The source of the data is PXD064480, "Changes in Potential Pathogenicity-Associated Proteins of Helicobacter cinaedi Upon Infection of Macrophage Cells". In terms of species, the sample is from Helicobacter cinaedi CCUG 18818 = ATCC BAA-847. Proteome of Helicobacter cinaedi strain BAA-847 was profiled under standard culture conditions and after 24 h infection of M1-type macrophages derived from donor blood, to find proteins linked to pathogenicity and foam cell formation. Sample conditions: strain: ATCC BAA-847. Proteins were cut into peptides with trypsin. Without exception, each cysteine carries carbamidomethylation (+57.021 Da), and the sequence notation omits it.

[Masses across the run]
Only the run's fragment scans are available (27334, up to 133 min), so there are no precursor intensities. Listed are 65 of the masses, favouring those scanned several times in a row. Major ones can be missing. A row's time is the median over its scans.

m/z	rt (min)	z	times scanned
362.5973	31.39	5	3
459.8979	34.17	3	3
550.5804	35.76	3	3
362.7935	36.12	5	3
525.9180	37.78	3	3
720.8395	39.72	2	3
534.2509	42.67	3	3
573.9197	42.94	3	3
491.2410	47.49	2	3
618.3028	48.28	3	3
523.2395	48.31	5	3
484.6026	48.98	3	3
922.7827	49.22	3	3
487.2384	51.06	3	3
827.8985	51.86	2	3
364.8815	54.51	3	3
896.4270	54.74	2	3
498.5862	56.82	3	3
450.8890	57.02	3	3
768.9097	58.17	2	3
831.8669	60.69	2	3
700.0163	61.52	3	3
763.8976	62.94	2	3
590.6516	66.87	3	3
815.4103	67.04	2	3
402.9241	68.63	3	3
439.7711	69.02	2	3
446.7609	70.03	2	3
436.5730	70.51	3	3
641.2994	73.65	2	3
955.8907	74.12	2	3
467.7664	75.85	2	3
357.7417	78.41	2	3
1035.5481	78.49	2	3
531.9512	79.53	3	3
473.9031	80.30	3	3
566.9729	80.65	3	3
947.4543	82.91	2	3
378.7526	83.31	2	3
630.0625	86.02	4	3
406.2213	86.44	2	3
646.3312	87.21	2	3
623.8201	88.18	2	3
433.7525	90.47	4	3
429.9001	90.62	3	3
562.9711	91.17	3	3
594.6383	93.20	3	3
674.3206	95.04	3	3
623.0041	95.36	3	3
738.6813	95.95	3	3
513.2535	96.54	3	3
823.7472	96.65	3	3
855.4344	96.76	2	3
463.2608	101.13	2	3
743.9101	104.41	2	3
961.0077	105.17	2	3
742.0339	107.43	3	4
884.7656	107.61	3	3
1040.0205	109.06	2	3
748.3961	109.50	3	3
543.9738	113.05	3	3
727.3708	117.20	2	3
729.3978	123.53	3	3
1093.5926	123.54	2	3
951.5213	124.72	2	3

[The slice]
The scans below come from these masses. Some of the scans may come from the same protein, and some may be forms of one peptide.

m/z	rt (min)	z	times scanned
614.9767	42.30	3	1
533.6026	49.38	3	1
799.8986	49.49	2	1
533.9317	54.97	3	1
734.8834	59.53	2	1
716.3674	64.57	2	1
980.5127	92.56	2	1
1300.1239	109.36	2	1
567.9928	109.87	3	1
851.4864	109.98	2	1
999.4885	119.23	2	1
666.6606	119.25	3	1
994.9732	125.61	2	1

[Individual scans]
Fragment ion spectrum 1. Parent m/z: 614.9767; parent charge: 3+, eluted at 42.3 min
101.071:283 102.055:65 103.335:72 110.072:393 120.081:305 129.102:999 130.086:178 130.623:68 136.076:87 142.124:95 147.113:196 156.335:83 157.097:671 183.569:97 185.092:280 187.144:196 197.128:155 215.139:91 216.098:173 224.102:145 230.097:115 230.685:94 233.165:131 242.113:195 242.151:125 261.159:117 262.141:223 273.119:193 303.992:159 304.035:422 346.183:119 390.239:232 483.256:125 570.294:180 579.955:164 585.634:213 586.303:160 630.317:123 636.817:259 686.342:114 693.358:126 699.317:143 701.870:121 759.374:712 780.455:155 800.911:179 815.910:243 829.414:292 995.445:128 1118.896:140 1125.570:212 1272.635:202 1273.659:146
ID: SPGSQIFLQNNHEKKD selected as M+1
Posterior probability: 90%
From: Flavin reductase like domain-containing protein (HCBAA847_0993, A0AAI8QG30)
Annotation:
- immonium Q, 101.071
- immonium E, 102.055
- immonium H, 110.072
- immonium F, 120.081
- a2, 157.097
- b2, 185.092
- b3-H2O, 224.102
- b3, 242.113
- y2, 262.141
- int GSQ, 273.119
- y3, 390.239
- int PGSQI, 483.256
- b6, 570.294
- y15^3+, 585.634
- y10^2+, 636.817
- y11^2+, 693.358
- y13^2+, 800.911
- y14^2+, 829.414
- y8-NH3, 995.445
- y9, 1125.570
- y10, 1272.635

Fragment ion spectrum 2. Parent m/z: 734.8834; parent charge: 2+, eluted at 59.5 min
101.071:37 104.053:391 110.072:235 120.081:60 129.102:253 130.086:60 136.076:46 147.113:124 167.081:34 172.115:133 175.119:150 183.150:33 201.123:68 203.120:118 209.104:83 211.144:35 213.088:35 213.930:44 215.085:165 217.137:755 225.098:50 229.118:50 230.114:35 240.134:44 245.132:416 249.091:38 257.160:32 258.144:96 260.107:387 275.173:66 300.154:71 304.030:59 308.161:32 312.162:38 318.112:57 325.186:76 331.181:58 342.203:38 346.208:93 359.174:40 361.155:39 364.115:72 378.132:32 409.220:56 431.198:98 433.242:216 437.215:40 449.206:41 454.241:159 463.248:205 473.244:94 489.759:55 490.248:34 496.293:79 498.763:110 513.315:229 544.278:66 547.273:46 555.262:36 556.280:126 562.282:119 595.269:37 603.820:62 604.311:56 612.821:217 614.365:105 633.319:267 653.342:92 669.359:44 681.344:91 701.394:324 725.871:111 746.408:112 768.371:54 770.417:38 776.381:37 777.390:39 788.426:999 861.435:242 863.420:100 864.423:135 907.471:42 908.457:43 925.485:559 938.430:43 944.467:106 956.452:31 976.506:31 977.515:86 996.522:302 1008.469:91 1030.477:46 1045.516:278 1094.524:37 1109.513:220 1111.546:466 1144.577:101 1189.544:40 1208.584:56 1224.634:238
ID: MIIDAHSSTPLQR
Posterior probability: 99%
From: Flavin reductase like domain-containing protein (HCBAA847_0993, A0AAI8QG30)
Annotation:
- immonium Q, 101.071
- immonium M, 104.053
- immonium H, 110.072
- y1, 175.119
- int PL-CO, 183.150
- int ID-CO, 201.123
- int AH, 209.104
- int PL, 211.144
- a2, 217.137
- int HS, 225.098
- int ID, 229.118
- b2, 245.132
- int IDA, 300.154
- int IID, 342.203
- int IDAH, 437.215
- y8-H2O^2+, 454.241
- y8^2+, 463.248
- b4, 473.244
- y9-H2O^2+, 489.759
- y9-NH3^2+, 490.248
- y4-NH3, 496.293
- y9^2+, 498.763
- y4, 513.315
- b5, 544.278
- y10-H2O^2+, 547.273
- y10^2+, 556.280
- y11-H2O^2+, 603.820
- y11-NH3^2+, 604.311
- y11^2+, 612.821
- y5, 614.365
- a6, 653.342
- y12^2+, 669.359
- b6, 681.344
- y6, 701.394
- prec-H2O^2+, 725.871
- b7, 768.371
- y7-H2O, 770.417
- y7, 788.426
- y8-H2O, 907.471
- y8-NH3, 908.457
- y8, 925.485
- b9, 956.452
- y9, 996.522
- y10-NH3, 1094.524
- y10, 1111.546
- y11, 1224.634

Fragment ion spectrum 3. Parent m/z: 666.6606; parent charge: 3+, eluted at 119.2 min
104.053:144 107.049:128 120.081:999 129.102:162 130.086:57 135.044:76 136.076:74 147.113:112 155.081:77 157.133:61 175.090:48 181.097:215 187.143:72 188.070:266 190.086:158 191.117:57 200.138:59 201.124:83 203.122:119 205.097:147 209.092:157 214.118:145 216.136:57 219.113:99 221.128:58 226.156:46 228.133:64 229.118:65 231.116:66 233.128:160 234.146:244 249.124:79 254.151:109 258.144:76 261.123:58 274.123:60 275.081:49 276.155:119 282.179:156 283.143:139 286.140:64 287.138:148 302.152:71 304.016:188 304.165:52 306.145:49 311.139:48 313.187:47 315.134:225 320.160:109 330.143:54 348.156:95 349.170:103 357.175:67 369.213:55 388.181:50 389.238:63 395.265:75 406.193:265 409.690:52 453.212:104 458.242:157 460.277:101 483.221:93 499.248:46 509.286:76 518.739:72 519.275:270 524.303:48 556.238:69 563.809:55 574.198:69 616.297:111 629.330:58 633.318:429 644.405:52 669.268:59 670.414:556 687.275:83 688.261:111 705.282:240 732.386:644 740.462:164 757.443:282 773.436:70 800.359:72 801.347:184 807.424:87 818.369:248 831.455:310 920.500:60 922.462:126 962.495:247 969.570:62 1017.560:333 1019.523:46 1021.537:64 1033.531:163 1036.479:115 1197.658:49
ID: ICNSTEIFAMVVNIGDSK
Posterior probability: 99%
From: O-acetylhomoserine (Thiol)-lyase (metY, A0AAI8ML10)
Annotation:
- immonium M, 104.053
- immonium F, 120.081
- y1-H2O, 129.102
- y1-NH3, 130.086
- y1, 147.113
- y3^2+, 175.090
- int FA-CO, 191.117
- int NI-CO, 200.138
- int MV-CO, 203.122
- int VN, 214.118
- y2-H2O, 216.136
- int FA, 219.113
- int NI, 228.133
- int MV, 231.116
- y2, 234.146
- b2, 274.123
- int CN, 275.081
- int IGD, 286.140
- int AMV, 302.152
- int VVN, 313.187
- y3, 349.170
- y4-H2O, 388.181
- y4, 406.193
- y5, 519.275
- y6-NH3, 616.297
- y6, 633.318
- b6-H2O, 687.275
- b6-NH3, 688.261
- b6, 705.282
- y7, 732.386
- b7-H2O, 800.359
- b7-NH3, 801.347
- b7, 818.369
- y8, 831.455
- y9, 962.495
- y10, 1033.531
- b9, 1036.479

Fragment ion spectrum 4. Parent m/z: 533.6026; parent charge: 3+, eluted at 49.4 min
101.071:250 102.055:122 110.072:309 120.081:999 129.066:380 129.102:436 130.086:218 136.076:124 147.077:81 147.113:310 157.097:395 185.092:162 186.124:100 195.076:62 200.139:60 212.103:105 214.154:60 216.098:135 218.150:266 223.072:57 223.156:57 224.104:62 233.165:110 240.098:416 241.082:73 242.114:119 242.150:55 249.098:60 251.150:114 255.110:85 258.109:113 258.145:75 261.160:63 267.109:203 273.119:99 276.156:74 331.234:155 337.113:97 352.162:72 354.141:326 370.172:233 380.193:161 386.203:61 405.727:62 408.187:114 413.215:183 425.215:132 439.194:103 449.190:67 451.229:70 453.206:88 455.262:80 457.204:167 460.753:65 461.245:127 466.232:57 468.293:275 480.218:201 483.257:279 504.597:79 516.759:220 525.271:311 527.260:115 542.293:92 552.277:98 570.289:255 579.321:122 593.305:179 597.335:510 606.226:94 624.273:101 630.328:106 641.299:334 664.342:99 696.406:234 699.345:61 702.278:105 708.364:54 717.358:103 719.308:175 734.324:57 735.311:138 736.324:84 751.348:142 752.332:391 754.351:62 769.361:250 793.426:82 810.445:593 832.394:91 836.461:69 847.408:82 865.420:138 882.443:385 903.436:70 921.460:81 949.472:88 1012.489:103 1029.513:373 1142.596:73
ID: SPGSQIFLQNNHEK
Posterior probability: 99%
From: Flavin reductase like domain-containing protein (HCBAA847_0993, A0AAI8QG30)
Annotation:
- immonium Q, 101.071
- immonium E, 102.055
- immonium H, 110.072
- immonium F, 120.081
- y1-H2O, 129.102
- y1-NH3, 130.086
- y1, 147.113
- a2, 157.097
- b2, 185.092
- b3-H2O, 224.104
- b3, 242.114
- int GSQ-H2O, 255.110
- y2-H2O, 258.145
- int GSQ, 273.119
- y2, 276.156
- int PGSQ, 370.172
- int GSQI, 386.203
- y3, 413.215
- b5-H2O, 439.194
- b5, 457.204
- int PGSQI, 483.257
- y4, 527.260
- a6, 542.293
- b6-H2O, 552.277
- b6, 570.289
- y5-NH3, 624.273
- int PGSQIF, 630.328
- y5, 641.299
- b7-H2O, 699.345
- b7, 717.358
- y6-H2O, 751.348
- y6-NH3, 752.332
- y6, 769.361
- y7-NH3, 865.420
- y7, 882.443
- y8-NH3, 1012.489
- y8, 1029.513
- y9, 1142.596

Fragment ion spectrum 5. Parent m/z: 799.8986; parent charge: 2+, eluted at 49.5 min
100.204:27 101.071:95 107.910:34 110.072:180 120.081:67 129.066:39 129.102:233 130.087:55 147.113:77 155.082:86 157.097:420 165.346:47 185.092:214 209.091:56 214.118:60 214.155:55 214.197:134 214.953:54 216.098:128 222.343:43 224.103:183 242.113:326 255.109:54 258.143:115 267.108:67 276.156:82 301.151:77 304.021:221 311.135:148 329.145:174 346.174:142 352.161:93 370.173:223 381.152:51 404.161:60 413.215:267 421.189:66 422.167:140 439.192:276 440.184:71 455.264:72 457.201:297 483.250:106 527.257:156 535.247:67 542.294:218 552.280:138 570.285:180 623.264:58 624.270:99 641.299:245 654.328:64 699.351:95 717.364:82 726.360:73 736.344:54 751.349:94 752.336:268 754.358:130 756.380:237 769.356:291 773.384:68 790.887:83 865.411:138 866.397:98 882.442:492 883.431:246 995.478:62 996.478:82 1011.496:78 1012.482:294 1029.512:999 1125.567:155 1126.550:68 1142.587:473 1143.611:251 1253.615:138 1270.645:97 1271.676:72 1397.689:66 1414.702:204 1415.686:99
Same neutral mass as scan 4, at another charge and at about the same time. Shared peaks include that scan's y2, y3, y4, y5, y6, y7, y8 and y9.
ID: SPGSQIFLQNNHEK
Posterior probability: 99%
From: Flavin reductase like domain-containing protein (HCBAA847_0993, A0AAI8QG30)
Annotation:
- immonium Q, 101.071
- immonium H, 110.072
- immonium F, 120.081
- y1-H2O, 129.102
- y1-NH3, 130.087
- y1, 147.113
- int PG, 155.082
- a2, 157.097
- b2, 185.092
- a3, 214.118
- int SQ, 216.098
- b3-H2O, 224.103
- b3, 242.113
- y2-H2O, 258.143
- int HE, 267.108
- y2, 276.156
- a4, 301.151
- b4-H2O, 311.135
- b4, 329.145
- int PGSQ, 370.173
- int NHE, 381.152
- y3, 413.215
- b5-H2O, 439.192
- b5-NH3, 440.184
- b5, 457.201
- y4, 527.257
- a6, 542.294
- b6-H2O, 552.280
- b6, 570.285
- y5-NH3, 624.270
- y5, 641.299
- b7-H2O, 699.351
- b7, 717.364
- y6-H2O, 751.349
- y6-NH3, 752.336
- y13^2+, 756.380
- y6, 769.356
- prec-H2O^2+, 790.887
- y7-NH3, 865.411
- y7, 882.442
- y8-H2O, 1011.496
- y8-NH3, 1012.482
- y8, 1029.512
- y9-NH3, 1125.567
- y9, 1142.587
- y10-NH3, 1253.615
- y10, 1270.645
- y12-NH3, 1397.689
- y12, 1414.702

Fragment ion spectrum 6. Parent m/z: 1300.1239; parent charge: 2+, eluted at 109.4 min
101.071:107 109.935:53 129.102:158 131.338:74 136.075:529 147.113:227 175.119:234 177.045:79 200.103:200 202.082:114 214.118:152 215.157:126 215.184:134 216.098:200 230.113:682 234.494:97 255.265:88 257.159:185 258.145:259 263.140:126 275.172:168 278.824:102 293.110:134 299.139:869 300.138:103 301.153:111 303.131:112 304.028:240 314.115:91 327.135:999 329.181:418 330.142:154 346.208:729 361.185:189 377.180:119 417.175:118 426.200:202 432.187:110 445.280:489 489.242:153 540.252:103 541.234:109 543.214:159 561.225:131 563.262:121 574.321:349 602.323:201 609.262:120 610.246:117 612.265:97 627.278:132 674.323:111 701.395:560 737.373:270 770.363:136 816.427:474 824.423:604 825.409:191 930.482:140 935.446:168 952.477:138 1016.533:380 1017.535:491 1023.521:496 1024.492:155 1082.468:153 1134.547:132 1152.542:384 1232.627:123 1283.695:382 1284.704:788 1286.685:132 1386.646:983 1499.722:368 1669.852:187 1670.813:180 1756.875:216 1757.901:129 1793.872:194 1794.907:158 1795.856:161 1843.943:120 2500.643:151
ID: YYVNSQSSGLISFEAQSYEVAQK selected as M+1
Posterior probability: 99%
From: O-acetylhomoserine (Thiol)-lyase (metY, A0AAI8ML10)
Annotation:
- immonium Q, 101.071
- y1-H2O, 129.102
- immonium Y, 136.075
- y1, 147.113
- int AQ, 200.103
- int NS, 202.082
- int VN, 214.118
- int SQ, 216.098
- y2-H2O, 257.159
- y2-NH3, 258.145
- int YV, 263.140
- y2, 275.172
- a2, 299.139
- int VNS, 301.153
- int SQS, 303.131
- b2, 327.135
- y3-NH3, 329.181
- int NSQ, 330.142
- y3, 346.208
- int YVN, 377.180
- int NSQS, 417.175
- b3, 426.200
- y4, 445.280
- b4, 540.252
- y5, 574.321
- b5-H2O, 609.262
- b5-NH3, 610.246
- b5, 627.278
- y6, 737.373
- y7, 824.423
- y8-NH3, 935.446
- y8, 952.477
- y9, 1023.521
- b10-NH3, 1082.468
- y10-H2O, 1134.547
- y10, 1152.542
- y12, 1386.646
- y13, 1499.722
- y15, 1669.852
- y16, 1756.875
- y17, 1843.943

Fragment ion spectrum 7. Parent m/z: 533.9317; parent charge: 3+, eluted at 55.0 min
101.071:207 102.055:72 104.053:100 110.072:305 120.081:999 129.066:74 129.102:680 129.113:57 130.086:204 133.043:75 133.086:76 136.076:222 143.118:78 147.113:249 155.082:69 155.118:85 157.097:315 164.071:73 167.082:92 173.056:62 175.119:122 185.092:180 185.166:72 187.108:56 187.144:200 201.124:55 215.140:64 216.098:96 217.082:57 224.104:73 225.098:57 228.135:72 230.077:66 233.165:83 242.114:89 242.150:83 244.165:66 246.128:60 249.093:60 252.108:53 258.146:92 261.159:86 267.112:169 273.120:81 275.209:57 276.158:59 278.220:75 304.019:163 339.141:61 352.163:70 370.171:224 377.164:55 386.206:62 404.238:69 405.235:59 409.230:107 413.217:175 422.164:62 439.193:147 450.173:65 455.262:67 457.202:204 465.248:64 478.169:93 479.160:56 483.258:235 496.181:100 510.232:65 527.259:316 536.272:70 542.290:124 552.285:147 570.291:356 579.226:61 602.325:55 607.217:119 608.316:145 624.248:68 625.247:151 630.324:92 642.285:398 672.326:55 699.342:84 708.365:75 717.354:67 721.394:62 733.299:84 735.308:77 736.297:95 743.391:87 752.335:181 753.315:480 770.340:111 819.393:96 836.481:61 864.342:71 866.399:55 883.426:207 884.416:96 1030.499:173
Against scan 4, this peptide measures about 0.99 Da heavier. Shared peaks include scan 4's b3, b5, b6, b7, y1, y2, y3 and y4. Moved by the same mass: that scan's y5 to 642.285, y6 to 770.340, y7 to 883.426, y8 to 1030.499.
ID: SPGSQIFLQN[+0.9840]NHEK
Posterior probability: 95%
From: Flavin reductase like domain-containing protein (HCBAA847_0993, A0AAI8QG30)
Annotation:
- immonium Q, 101.071
- immonium E, 102.055
- immonium H, 110.072
- immonium F, 120.081
- y1-H2O, 129.102
- y1-NH3, 130.086
- y1, 147.113
- int PG, 155.082
- a2, 157.097
- b2-H2O, 167.082
- b2, 185.092
- int SQ, 216.098
- b3-H2O, 224.104
- int N[+0.9840]N, 230.077
- int IF-CO, 233.165
- b3, 242.114
- int QI, 242.150
- int NH, 252.108
- y2-H2O, 258.146
- int IF, 261.159
- int GSQ, 273.120
- y2, 276.158
- int PGSQ, 370.171
- y6-NH3^2+, 377.164
- int GSQI, 386.206
- y3, 413.217
- b5-H2O, 439.193
- b5, 457.202
- int PGSQI, 483.258
- int N[+0.9840]NHE, 496.181
- y4-NH3, 510.232
- y4, 527.259
- b6-H2O, 552.285
- b6, 570.291
- y5-NH3, 625.247
- int PGSQIF, 630.324
- y5, 642.285
- b7-H2O, 699.342
- b7, 717.354
- y6-H2O, 752.335
- y6-NH3, 753.315
- y6, 770.340
- y7-NH3, 866.399
- y7, 883.426
- y8, 1030.499

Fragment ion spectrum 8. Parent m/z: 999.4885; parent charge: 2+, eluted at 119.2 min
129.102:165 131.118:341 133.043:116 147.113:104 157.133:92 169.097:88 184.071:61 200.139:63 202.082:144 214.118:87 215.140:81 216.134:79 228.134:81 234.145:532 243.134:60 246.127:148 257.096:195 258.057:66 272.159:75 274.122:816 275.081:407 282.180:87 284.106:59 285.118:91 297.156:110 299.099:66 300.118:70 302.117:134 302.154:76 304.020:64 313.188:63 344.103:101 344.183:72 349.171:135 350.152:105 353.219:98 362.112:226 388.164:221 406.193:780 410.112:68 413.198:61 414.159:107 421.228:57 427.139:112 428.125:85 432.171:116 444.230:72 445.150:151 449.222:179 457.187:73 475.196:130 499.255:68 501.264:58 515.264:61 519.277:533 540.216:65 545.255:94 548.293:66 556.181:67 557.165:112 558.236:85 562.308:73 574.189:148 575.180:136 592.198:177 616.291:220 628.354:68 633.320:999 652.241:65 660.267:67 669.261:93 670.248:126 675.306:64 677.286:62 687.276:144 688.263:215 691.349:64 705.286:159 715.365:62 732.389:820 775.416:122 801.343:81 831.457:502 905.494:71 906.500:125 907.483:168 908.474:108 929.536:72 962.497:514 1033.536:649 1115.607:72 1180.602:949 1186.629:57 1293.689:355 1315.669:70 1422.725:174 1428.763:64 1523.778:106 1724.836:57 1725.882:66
The same neutral mass as scan 3, in a different charge state and at about the same time. The peaks in common include that scan's y3, y4, y5, y6, y7, y8, y9 and y10.
ID: ICNSTEIFAMVVNIGDSK
Posterior probability: 99%
From: O-acetylhomoserine (Thiol)-lyase (metY, A0AAI8ML10)
Annotation:
- y1-H2O, 129.102
- immonium C(cam), 133.043
- y1, 147.113
- int NS-H2O, 184.071
- int NI-CO, 200.139
- int NS, 202.082
- int VN, 214.118
- int EI-CO, 215.140
- y2-H2O, 216.134
- int NI, 228.134
- y2, 234.145
- int EI, 243.134
- a2, 246.127
- b2, 274.122
- int CN, 275.081
- int AMV, 302.154
- int VVN, 313.188
- int CNS-H2O, 344.103
- int TEI, 344.183
- y3, 349.171
- int FAM, 350.152
- int CNS, 362.112
- b3, 388.164
- y4, 406.193
- int NSTE, 432.171
- int MVVN, 444.230
- int FAMV, 449.222
- b4-H2O, 457.187
- b4, 475.196
- y5-H2O, 501.264
- y5, 519.277
- b5-H2O, 558.236
- y6-NH3, 616.291
- y6, 633.320
- b6-H2O, 687.276
- b6-NH3, 688.263
- b6, 705.286
- y7-NH3, 715.365
- y7, 732.389
- b7-NH3, 801.343
- y8, 831.457
- y9, 962.497
- y10, 1033.536
- y11, 1180.602
- y12, 1293.689
- y13, 1422.725
- y14, 1523.778
- y16, 1724.836

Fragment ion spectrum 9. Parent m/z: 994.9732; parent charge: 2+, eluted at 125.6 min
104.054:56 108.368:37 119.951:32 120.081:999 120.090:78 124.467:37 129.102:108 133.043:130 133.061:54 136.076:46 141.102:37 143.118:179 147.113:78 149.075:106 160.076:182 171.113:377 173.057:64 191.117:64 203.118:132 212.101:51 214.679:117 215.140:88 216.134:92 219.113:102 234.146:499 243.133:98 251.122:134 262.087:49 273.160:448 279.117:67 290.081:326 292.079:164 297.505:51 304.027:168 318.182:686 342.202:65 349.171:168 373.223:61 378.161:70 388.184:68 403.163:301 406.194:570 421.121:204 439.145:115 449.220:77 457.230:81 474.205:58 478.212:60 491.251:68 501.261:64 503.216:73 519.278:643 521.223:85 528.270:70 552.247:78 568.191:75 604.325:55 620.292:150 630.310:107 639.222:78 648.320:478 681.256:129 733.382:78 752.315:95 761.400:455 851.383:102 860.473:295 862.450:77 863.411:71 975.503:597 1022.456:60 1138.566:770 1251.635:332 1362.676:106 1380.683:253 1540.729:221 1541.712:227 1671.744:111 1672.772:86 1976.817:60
ID: VAFMCELYDVLELGDSK
Posterior probability: 99%
From: Flavin reductase like domain-containing protein (HCBAA847_0993, A0AAI8QG30)
Annotation:
- immonium M, 104.054
- immonium F, 120.081
- y1-H2O, 129.102
- immonium C(cam), 133.043
- immonium Y, 136.076
- a2, 143.118
- y1, 147.113
- b2, 171.113
- int GD, 173.057
- int AF-CO, 191.117
- int EL-CO, 215.140
- y2-H2O, 216.134
- int AF, 219.113
- y2, 234.146
- int EL, 243.133
- int FM-CO, 251.122
- int CE-CO, 262.087
- int FM, 279.117
- int CE, 290.081
- int MC, 292.079
- b3, 318.182
- int VLE, 342.202
- y3, 349.171
- y4-H2O, 388.184
- int CEL, 403.163
- y4, 406.194
- int MCE, 421.121
- int FMC, 439.145
- b4, 449.220
- int DVLE, 457.230
- int LYDV, 491.251
- y5-H2O, 501.261
- y5, 519.278
- int ELYD, 521.223
- int FMCE, 568.191
- y6-H2O, 630.310
- y6, 648.320
- y7, 761.400
- b7, 851.383
- y8, 860.473
- y9, 975.503
- y10, 1138.566
- y11, 1251.635
- y12-H2O, 1362.676
- y12, 1380.683
- y13, 1540.729
- y14, 1671.744

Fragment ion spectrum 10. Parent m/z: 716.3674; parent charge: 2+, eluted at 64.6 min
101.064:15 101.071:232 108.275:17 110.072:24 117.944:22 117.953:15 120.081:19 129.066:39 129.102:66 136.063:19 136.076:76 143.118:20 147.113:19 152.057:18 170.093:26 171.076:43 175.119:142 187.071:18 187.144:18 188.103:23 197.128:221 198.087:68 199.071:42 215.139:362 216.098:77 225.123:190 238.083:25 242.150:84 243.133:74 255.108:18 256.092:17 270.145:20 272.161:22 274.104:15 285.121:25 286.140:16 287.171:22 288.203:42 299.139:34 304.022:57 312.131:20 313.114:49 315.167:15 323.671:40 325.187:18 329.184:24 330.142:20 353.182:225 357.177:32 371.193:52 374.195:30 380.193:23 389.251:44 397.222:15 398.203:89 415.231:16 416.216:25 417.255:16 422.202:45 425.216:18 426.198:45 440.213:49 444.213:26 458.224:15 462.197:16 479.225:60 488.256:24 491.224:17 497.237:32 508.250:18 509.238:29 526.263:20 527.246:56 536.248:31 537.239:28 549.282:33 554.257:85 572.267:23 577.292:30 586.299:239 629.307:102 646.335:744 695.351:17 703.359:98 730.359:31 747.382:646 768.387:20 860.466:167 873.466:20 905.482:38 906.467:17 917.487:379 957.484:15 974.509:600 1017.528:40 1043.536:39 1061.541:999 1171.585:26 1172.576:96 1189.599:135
ID: ELQSGGITPCTIR
Posterior probability: 99%
From: O-acetylhomoserine (Thiol)-lyase (metY, A0AAI8ML10)
Annotation:
- immonium Q, 101.071
- y1, 175.119
- int QS-CO, 188.103
- int QS-H2O, 198.087
- a2, 215.139
- int QS, 216.098
- b2-H2O, 225.123
- int LQ, 242.150
- b2, 243.133
- int GIT, 272.161
- y2, 288.203
- int SGGI, 315.167
- int LQS, 329.184
- int QSGG, 330.142
- b3-H2O, 353.182
- b3, 371.193
- y6^2+, 374.195
- y3, 389.251
- b4-H2O, 440.213
- b4, 458.224
- b5-H2O, 497.237
- y4, 549.282
- b6-H2O, 554.257
- b6, 572.267
- y11-H2O^2+, 586.299
- y5-NH3, 629.307
- y5, 646.335
- y6-NH3, 730.359
- y6, 747.382
- b8-H2O, 768.387
- y7, 860.466
- y8, 917.487
- y9-NH3, 957.484
- y9, 974.509
- y10-H2O, 1043.536
- y10, 1061.541
- y11-H2O, 1171.585
- y11-NH3, 1172.576
- y11, 1189.599

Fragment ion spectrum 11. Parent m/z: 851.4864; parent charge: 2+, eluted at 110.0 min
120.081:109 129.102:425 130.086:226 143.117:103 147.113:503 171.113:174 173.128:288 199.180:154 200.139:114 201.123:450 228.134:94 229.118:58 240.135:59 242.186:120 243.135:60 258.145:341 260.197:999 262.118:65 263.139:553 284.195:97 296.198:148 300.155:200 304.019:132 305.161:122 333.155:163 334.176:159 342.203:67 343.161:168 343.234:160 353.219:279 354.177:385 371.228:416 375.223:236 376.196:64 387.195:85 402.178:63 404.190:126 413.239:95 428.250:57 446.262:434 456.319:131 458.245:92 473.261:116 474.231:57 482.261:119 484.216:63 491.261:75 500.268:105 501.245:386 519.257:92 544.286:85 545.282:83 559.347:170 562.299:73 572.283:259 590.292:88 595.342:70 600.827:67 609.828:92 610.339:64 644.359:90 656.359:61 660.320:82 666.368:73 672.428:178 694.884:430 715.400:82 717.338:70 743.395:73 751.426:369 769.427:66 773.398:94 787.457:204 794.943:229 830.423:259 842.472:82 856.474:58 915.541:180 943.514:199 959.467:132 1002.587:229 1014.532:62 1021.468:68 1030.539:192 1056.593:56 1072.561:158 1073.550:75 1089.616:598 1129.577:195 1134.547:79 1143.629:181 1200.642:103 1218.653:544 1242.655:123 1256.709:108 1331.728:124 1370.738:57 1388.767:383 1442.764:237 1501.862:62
ID: LSIGLESSKDLIADLK
Posterior probability: 99%
From: O-acetylhomoserine (Thiol)-lyase (metY, A0AAI8ML10)
Annotation:
- y1-H2O, 129.102
- y1-NH3, 130.086
- int IG-CO, 143.117
- y1, 147.113
- int IG, 171.113
- a2, 173.128
- b2, 201.123
- int DL, 229.118
- int SIG-H2O, 240.135
- y2-H2O, 242.186
- int LE, 243.135
- int SIG, 258.145
- y2, 260.197
- int IGL, 284.195
- b3-H2O, 296.198
- int GLE, 300.155
- int DLI, 342.203
- a4, 343.234
- b4-H2O, 353.219
- b4, 371.228
- y3, 375.223
- int IGLE, 413.239
- y4-H2O, 428.250
- y4, 446.262
- y5, 559.347
- b6-H2O, 595.342
- y11-H2O^2+, 600.827
- y11^2+, 609.828
- y12^2+, 666.368
- y6, 672.428
- y13^2+, 694.884
- y14^2+, 751.426
- b15-H2O^2+, 769.427
- y7, 787.457
- y15^2+, 794.943
- prec-H2O^2+, 842.472
- y8, 915.541
- y9, 1002.587
- b10, 1030.539
- y10, 1089.616
- b11, 1143.629
- y11-H2O, 1200.642
- y11, 1218.653
- b12, 1256.709
- y12, 1331.728
- y13-H2O, 1370.738
- y13, 1388.767
- b14, 1442.764
- y14, 1501.862

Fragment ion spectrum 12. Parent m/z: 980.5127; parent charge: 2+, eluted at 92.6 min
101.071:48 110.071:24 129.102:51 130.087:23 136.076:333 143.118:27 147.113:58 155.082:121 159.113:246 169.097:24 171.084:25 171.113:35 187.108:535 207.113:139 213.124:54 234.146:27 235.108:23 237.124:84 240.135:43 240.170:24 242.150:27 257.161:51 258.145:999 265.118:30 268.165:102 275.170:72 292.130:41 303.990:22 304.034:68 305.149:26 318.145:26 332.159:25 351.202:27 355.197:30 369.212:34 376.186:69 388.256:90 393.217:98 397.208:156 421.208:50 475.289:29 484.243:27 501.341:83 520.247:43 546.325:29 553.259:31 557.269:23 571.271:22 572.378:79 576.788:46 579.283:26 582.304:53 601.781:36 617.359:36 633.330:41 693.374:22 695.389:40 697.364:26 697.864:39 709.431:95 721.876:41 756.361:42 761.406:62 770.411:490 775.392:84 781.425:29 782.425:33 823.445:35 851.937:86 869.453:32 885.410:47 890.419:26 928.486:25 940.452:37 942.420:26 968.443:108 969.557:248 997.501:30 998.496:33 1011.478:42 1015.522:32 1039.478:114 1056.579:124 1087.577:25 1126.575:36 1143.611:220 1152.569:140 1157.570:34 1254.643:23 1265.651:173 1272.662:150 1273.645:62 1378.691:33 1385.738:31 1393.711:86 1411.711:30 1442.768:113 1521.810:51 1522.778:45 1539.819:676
ID: SVAYPGLESSPYHALLQK
Posterior probability: 99%
From: O-acetylhomoserine (Thiol)-lyase (metY, A0AAI8ML10)
Annotation:
- immonium Q, 101.071
- immonium H, 110.071
- y1-H2O, 129.102
- y1-NH3, 130.087
- immonium Y, 136.076
- int VA-CO, 143.118
- y1, 147.113
- int PG, 155.082
- a2, 159.113
- b2-H2O, 169.097
- int VA, 171.113
- b2, 187.108
- int AY-CO, 207.113
- int AY, 235.108
- b3-H2O, 240.135
- int LQ, 242.150
- y2-H2O, 257.161
- b3, 258.145
- int PGL, 268.165
- y2, 275.170
- int YPG, 318.145
- int AYP, 332.159
- y3, 388.256
- int PGLE, 397.208
- b4, 421.208
- int PGLES, 484.243
- y4, 501.341
- b6-H2O, 557.269
- int PGLESS, 571.271
- y5, 572.378
- int PYHAL, 582.304
- y12^2+, 693.374
- int PYHALL, 695.389
- y6, 709.431
- y13^2+, 721.876
- y14-H2O^2+, 761.406
- y14^2+, 770.411
- y15^2+, 851.937
- y17-NH3^2+, 928.486
- y8, 969.557
- y9, 1056.579
- y10-NH3, 1126.575
- y10, 1143.611
- y11-H2O, 1254.643
- y11, 1272.662
- y12, 1385.738
- y13, 1442.768
- y14-H2O, 1521.810
- y14-NH3, 1522.778
- y14, 1539.819

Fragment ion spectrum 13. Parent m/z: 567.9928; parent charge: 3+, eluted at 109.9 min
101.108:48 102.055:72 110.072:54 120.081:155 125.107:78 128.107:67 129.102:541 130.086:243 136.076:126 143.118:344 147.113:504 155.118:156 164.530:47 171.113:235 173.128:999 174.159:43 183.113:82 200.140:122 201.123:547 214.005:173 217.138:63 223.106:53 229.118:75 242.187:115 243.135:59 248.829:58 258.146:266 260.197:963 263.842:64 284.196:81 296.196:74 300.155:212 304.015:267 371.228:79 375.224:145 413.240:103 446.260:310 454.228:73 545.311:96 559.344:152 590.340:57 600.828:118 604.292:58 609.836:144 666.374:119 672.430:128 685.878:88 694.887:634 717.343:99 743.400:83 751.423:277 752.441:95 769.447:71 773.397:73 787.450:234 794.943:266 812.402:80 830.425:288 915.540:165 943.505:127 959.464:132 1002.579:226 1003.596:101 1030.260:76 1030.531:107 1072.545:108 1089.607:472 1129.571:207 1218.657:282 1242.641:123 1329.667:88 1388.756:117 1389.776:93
The same neutral mass as scan 11, at another charge and at about the same time. Recurring here: that scan's y10, y11, y11^2+, y12^2+, y13, y13^2+, y14^2+ and y15^2+.
ID: LSIGLESSKDLIADLK
Posterior probability: 99%
From: O-acetylhomoserine (Thiol)-lyase (metY, A0AAI8ML10)
Annotation:
- immonium K, 101.108
- immonium E, 102.055
- y1-H2O, 129.102
- y1-NH3, 130.086
- int IG-CO, 143.118
- y1, 147.113
- int IG, 171.113
- a2, 173.128
- b2-H2O, 183.113
- b2, 201.123
- int DL, 229.118
- y2-H2O, 242.187
- int LE, 243.135
- int SIG, 258.146
- y2, 260.197
- int IGL, 284.196
- b3-H2O, 296.196
- int GLE, 300.155
- b4, 371.228
- y3, 375.224
- int IGLE, 413.240
- y4, 446.260
- y10^2+, 545.311
- y5, 559.344
- y11-H2O^2+, 600.828
- y11^2+, 609.836
- y12^2+, 666.374
- y6, 672.430
- y13-H2O^2+, 685.878
- y13^2+, 694.887
- y14^2+, 751.423
- y7-H2O, 769.447
- y7, 787.450
- y15^2+, 794.943
- y8, 915.540
- y9, 1002.579
- b10, 1030.531
- y10, 1089.607
- y11, 1218.657
- y13, 1388.756

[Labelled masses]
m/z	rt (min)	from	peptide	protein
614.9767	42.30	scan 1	SPGSQIFLQNNHEKKD selected as M+1	Flavin reductase like domain-containing protein (A0AAI8QG30)
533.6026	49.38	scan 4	SPGSQIFLQNNHEK	Flavin reductase like domain-containing protein (A0AAI8QG30)
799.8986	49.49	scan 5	SPGSQIFLQNNHEK	Flavin reductase like domain-containing protein (A0AAI8QG30)
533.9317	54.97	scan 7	SPGSQIFLQN[+0.9840]NHEK	Flavin reductase like domain-containing protein (A0AAI8QG30)
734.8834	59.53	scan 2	MIIDAHSSTPLQR	Flavin reductase like domain-containing protein (A0AAI8QG30)
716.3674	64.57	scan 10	ELQSGGITPCTIR	metY
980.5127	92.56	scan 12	SVAYPGLESSPYHALLQK	metY
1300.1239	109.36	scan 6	YYVNSQSSGLISFEAQSYEVAQK selected as M+1	metY
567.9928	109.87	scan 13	LSIGLESSKDLIADLK	metY
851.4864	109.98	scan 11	LSIGLESSKDLIADLK	metY
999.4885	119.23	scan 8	ICNSTEIFAMVVNIGDSK	metY
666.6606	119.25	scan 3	ICNSTEIFAMVVNIGDSK	metY
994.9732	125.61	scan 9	VAFMCELYDVLELGDSK	Flavin reductase like domain-containing protein (A0AAI8QG30)

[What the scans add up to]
- Scans 1, 2, 4, 5, 7 and 9: 4 peptides of Flavin reductase like domain-containing protein (HCBAA847_0993, A0AAI8QG30). These scans cover residues 1-13, 131-147 and 183-198 of its 198 residues.
- Scans 3, 6, 8, 10, 11, 12 and 13: 5 peptides of O-acetylhomoserine (Thiol)-lyase (metY, A0AAI8ML10). These scans cover residues 320-378 and 396-424 of its 429 residues.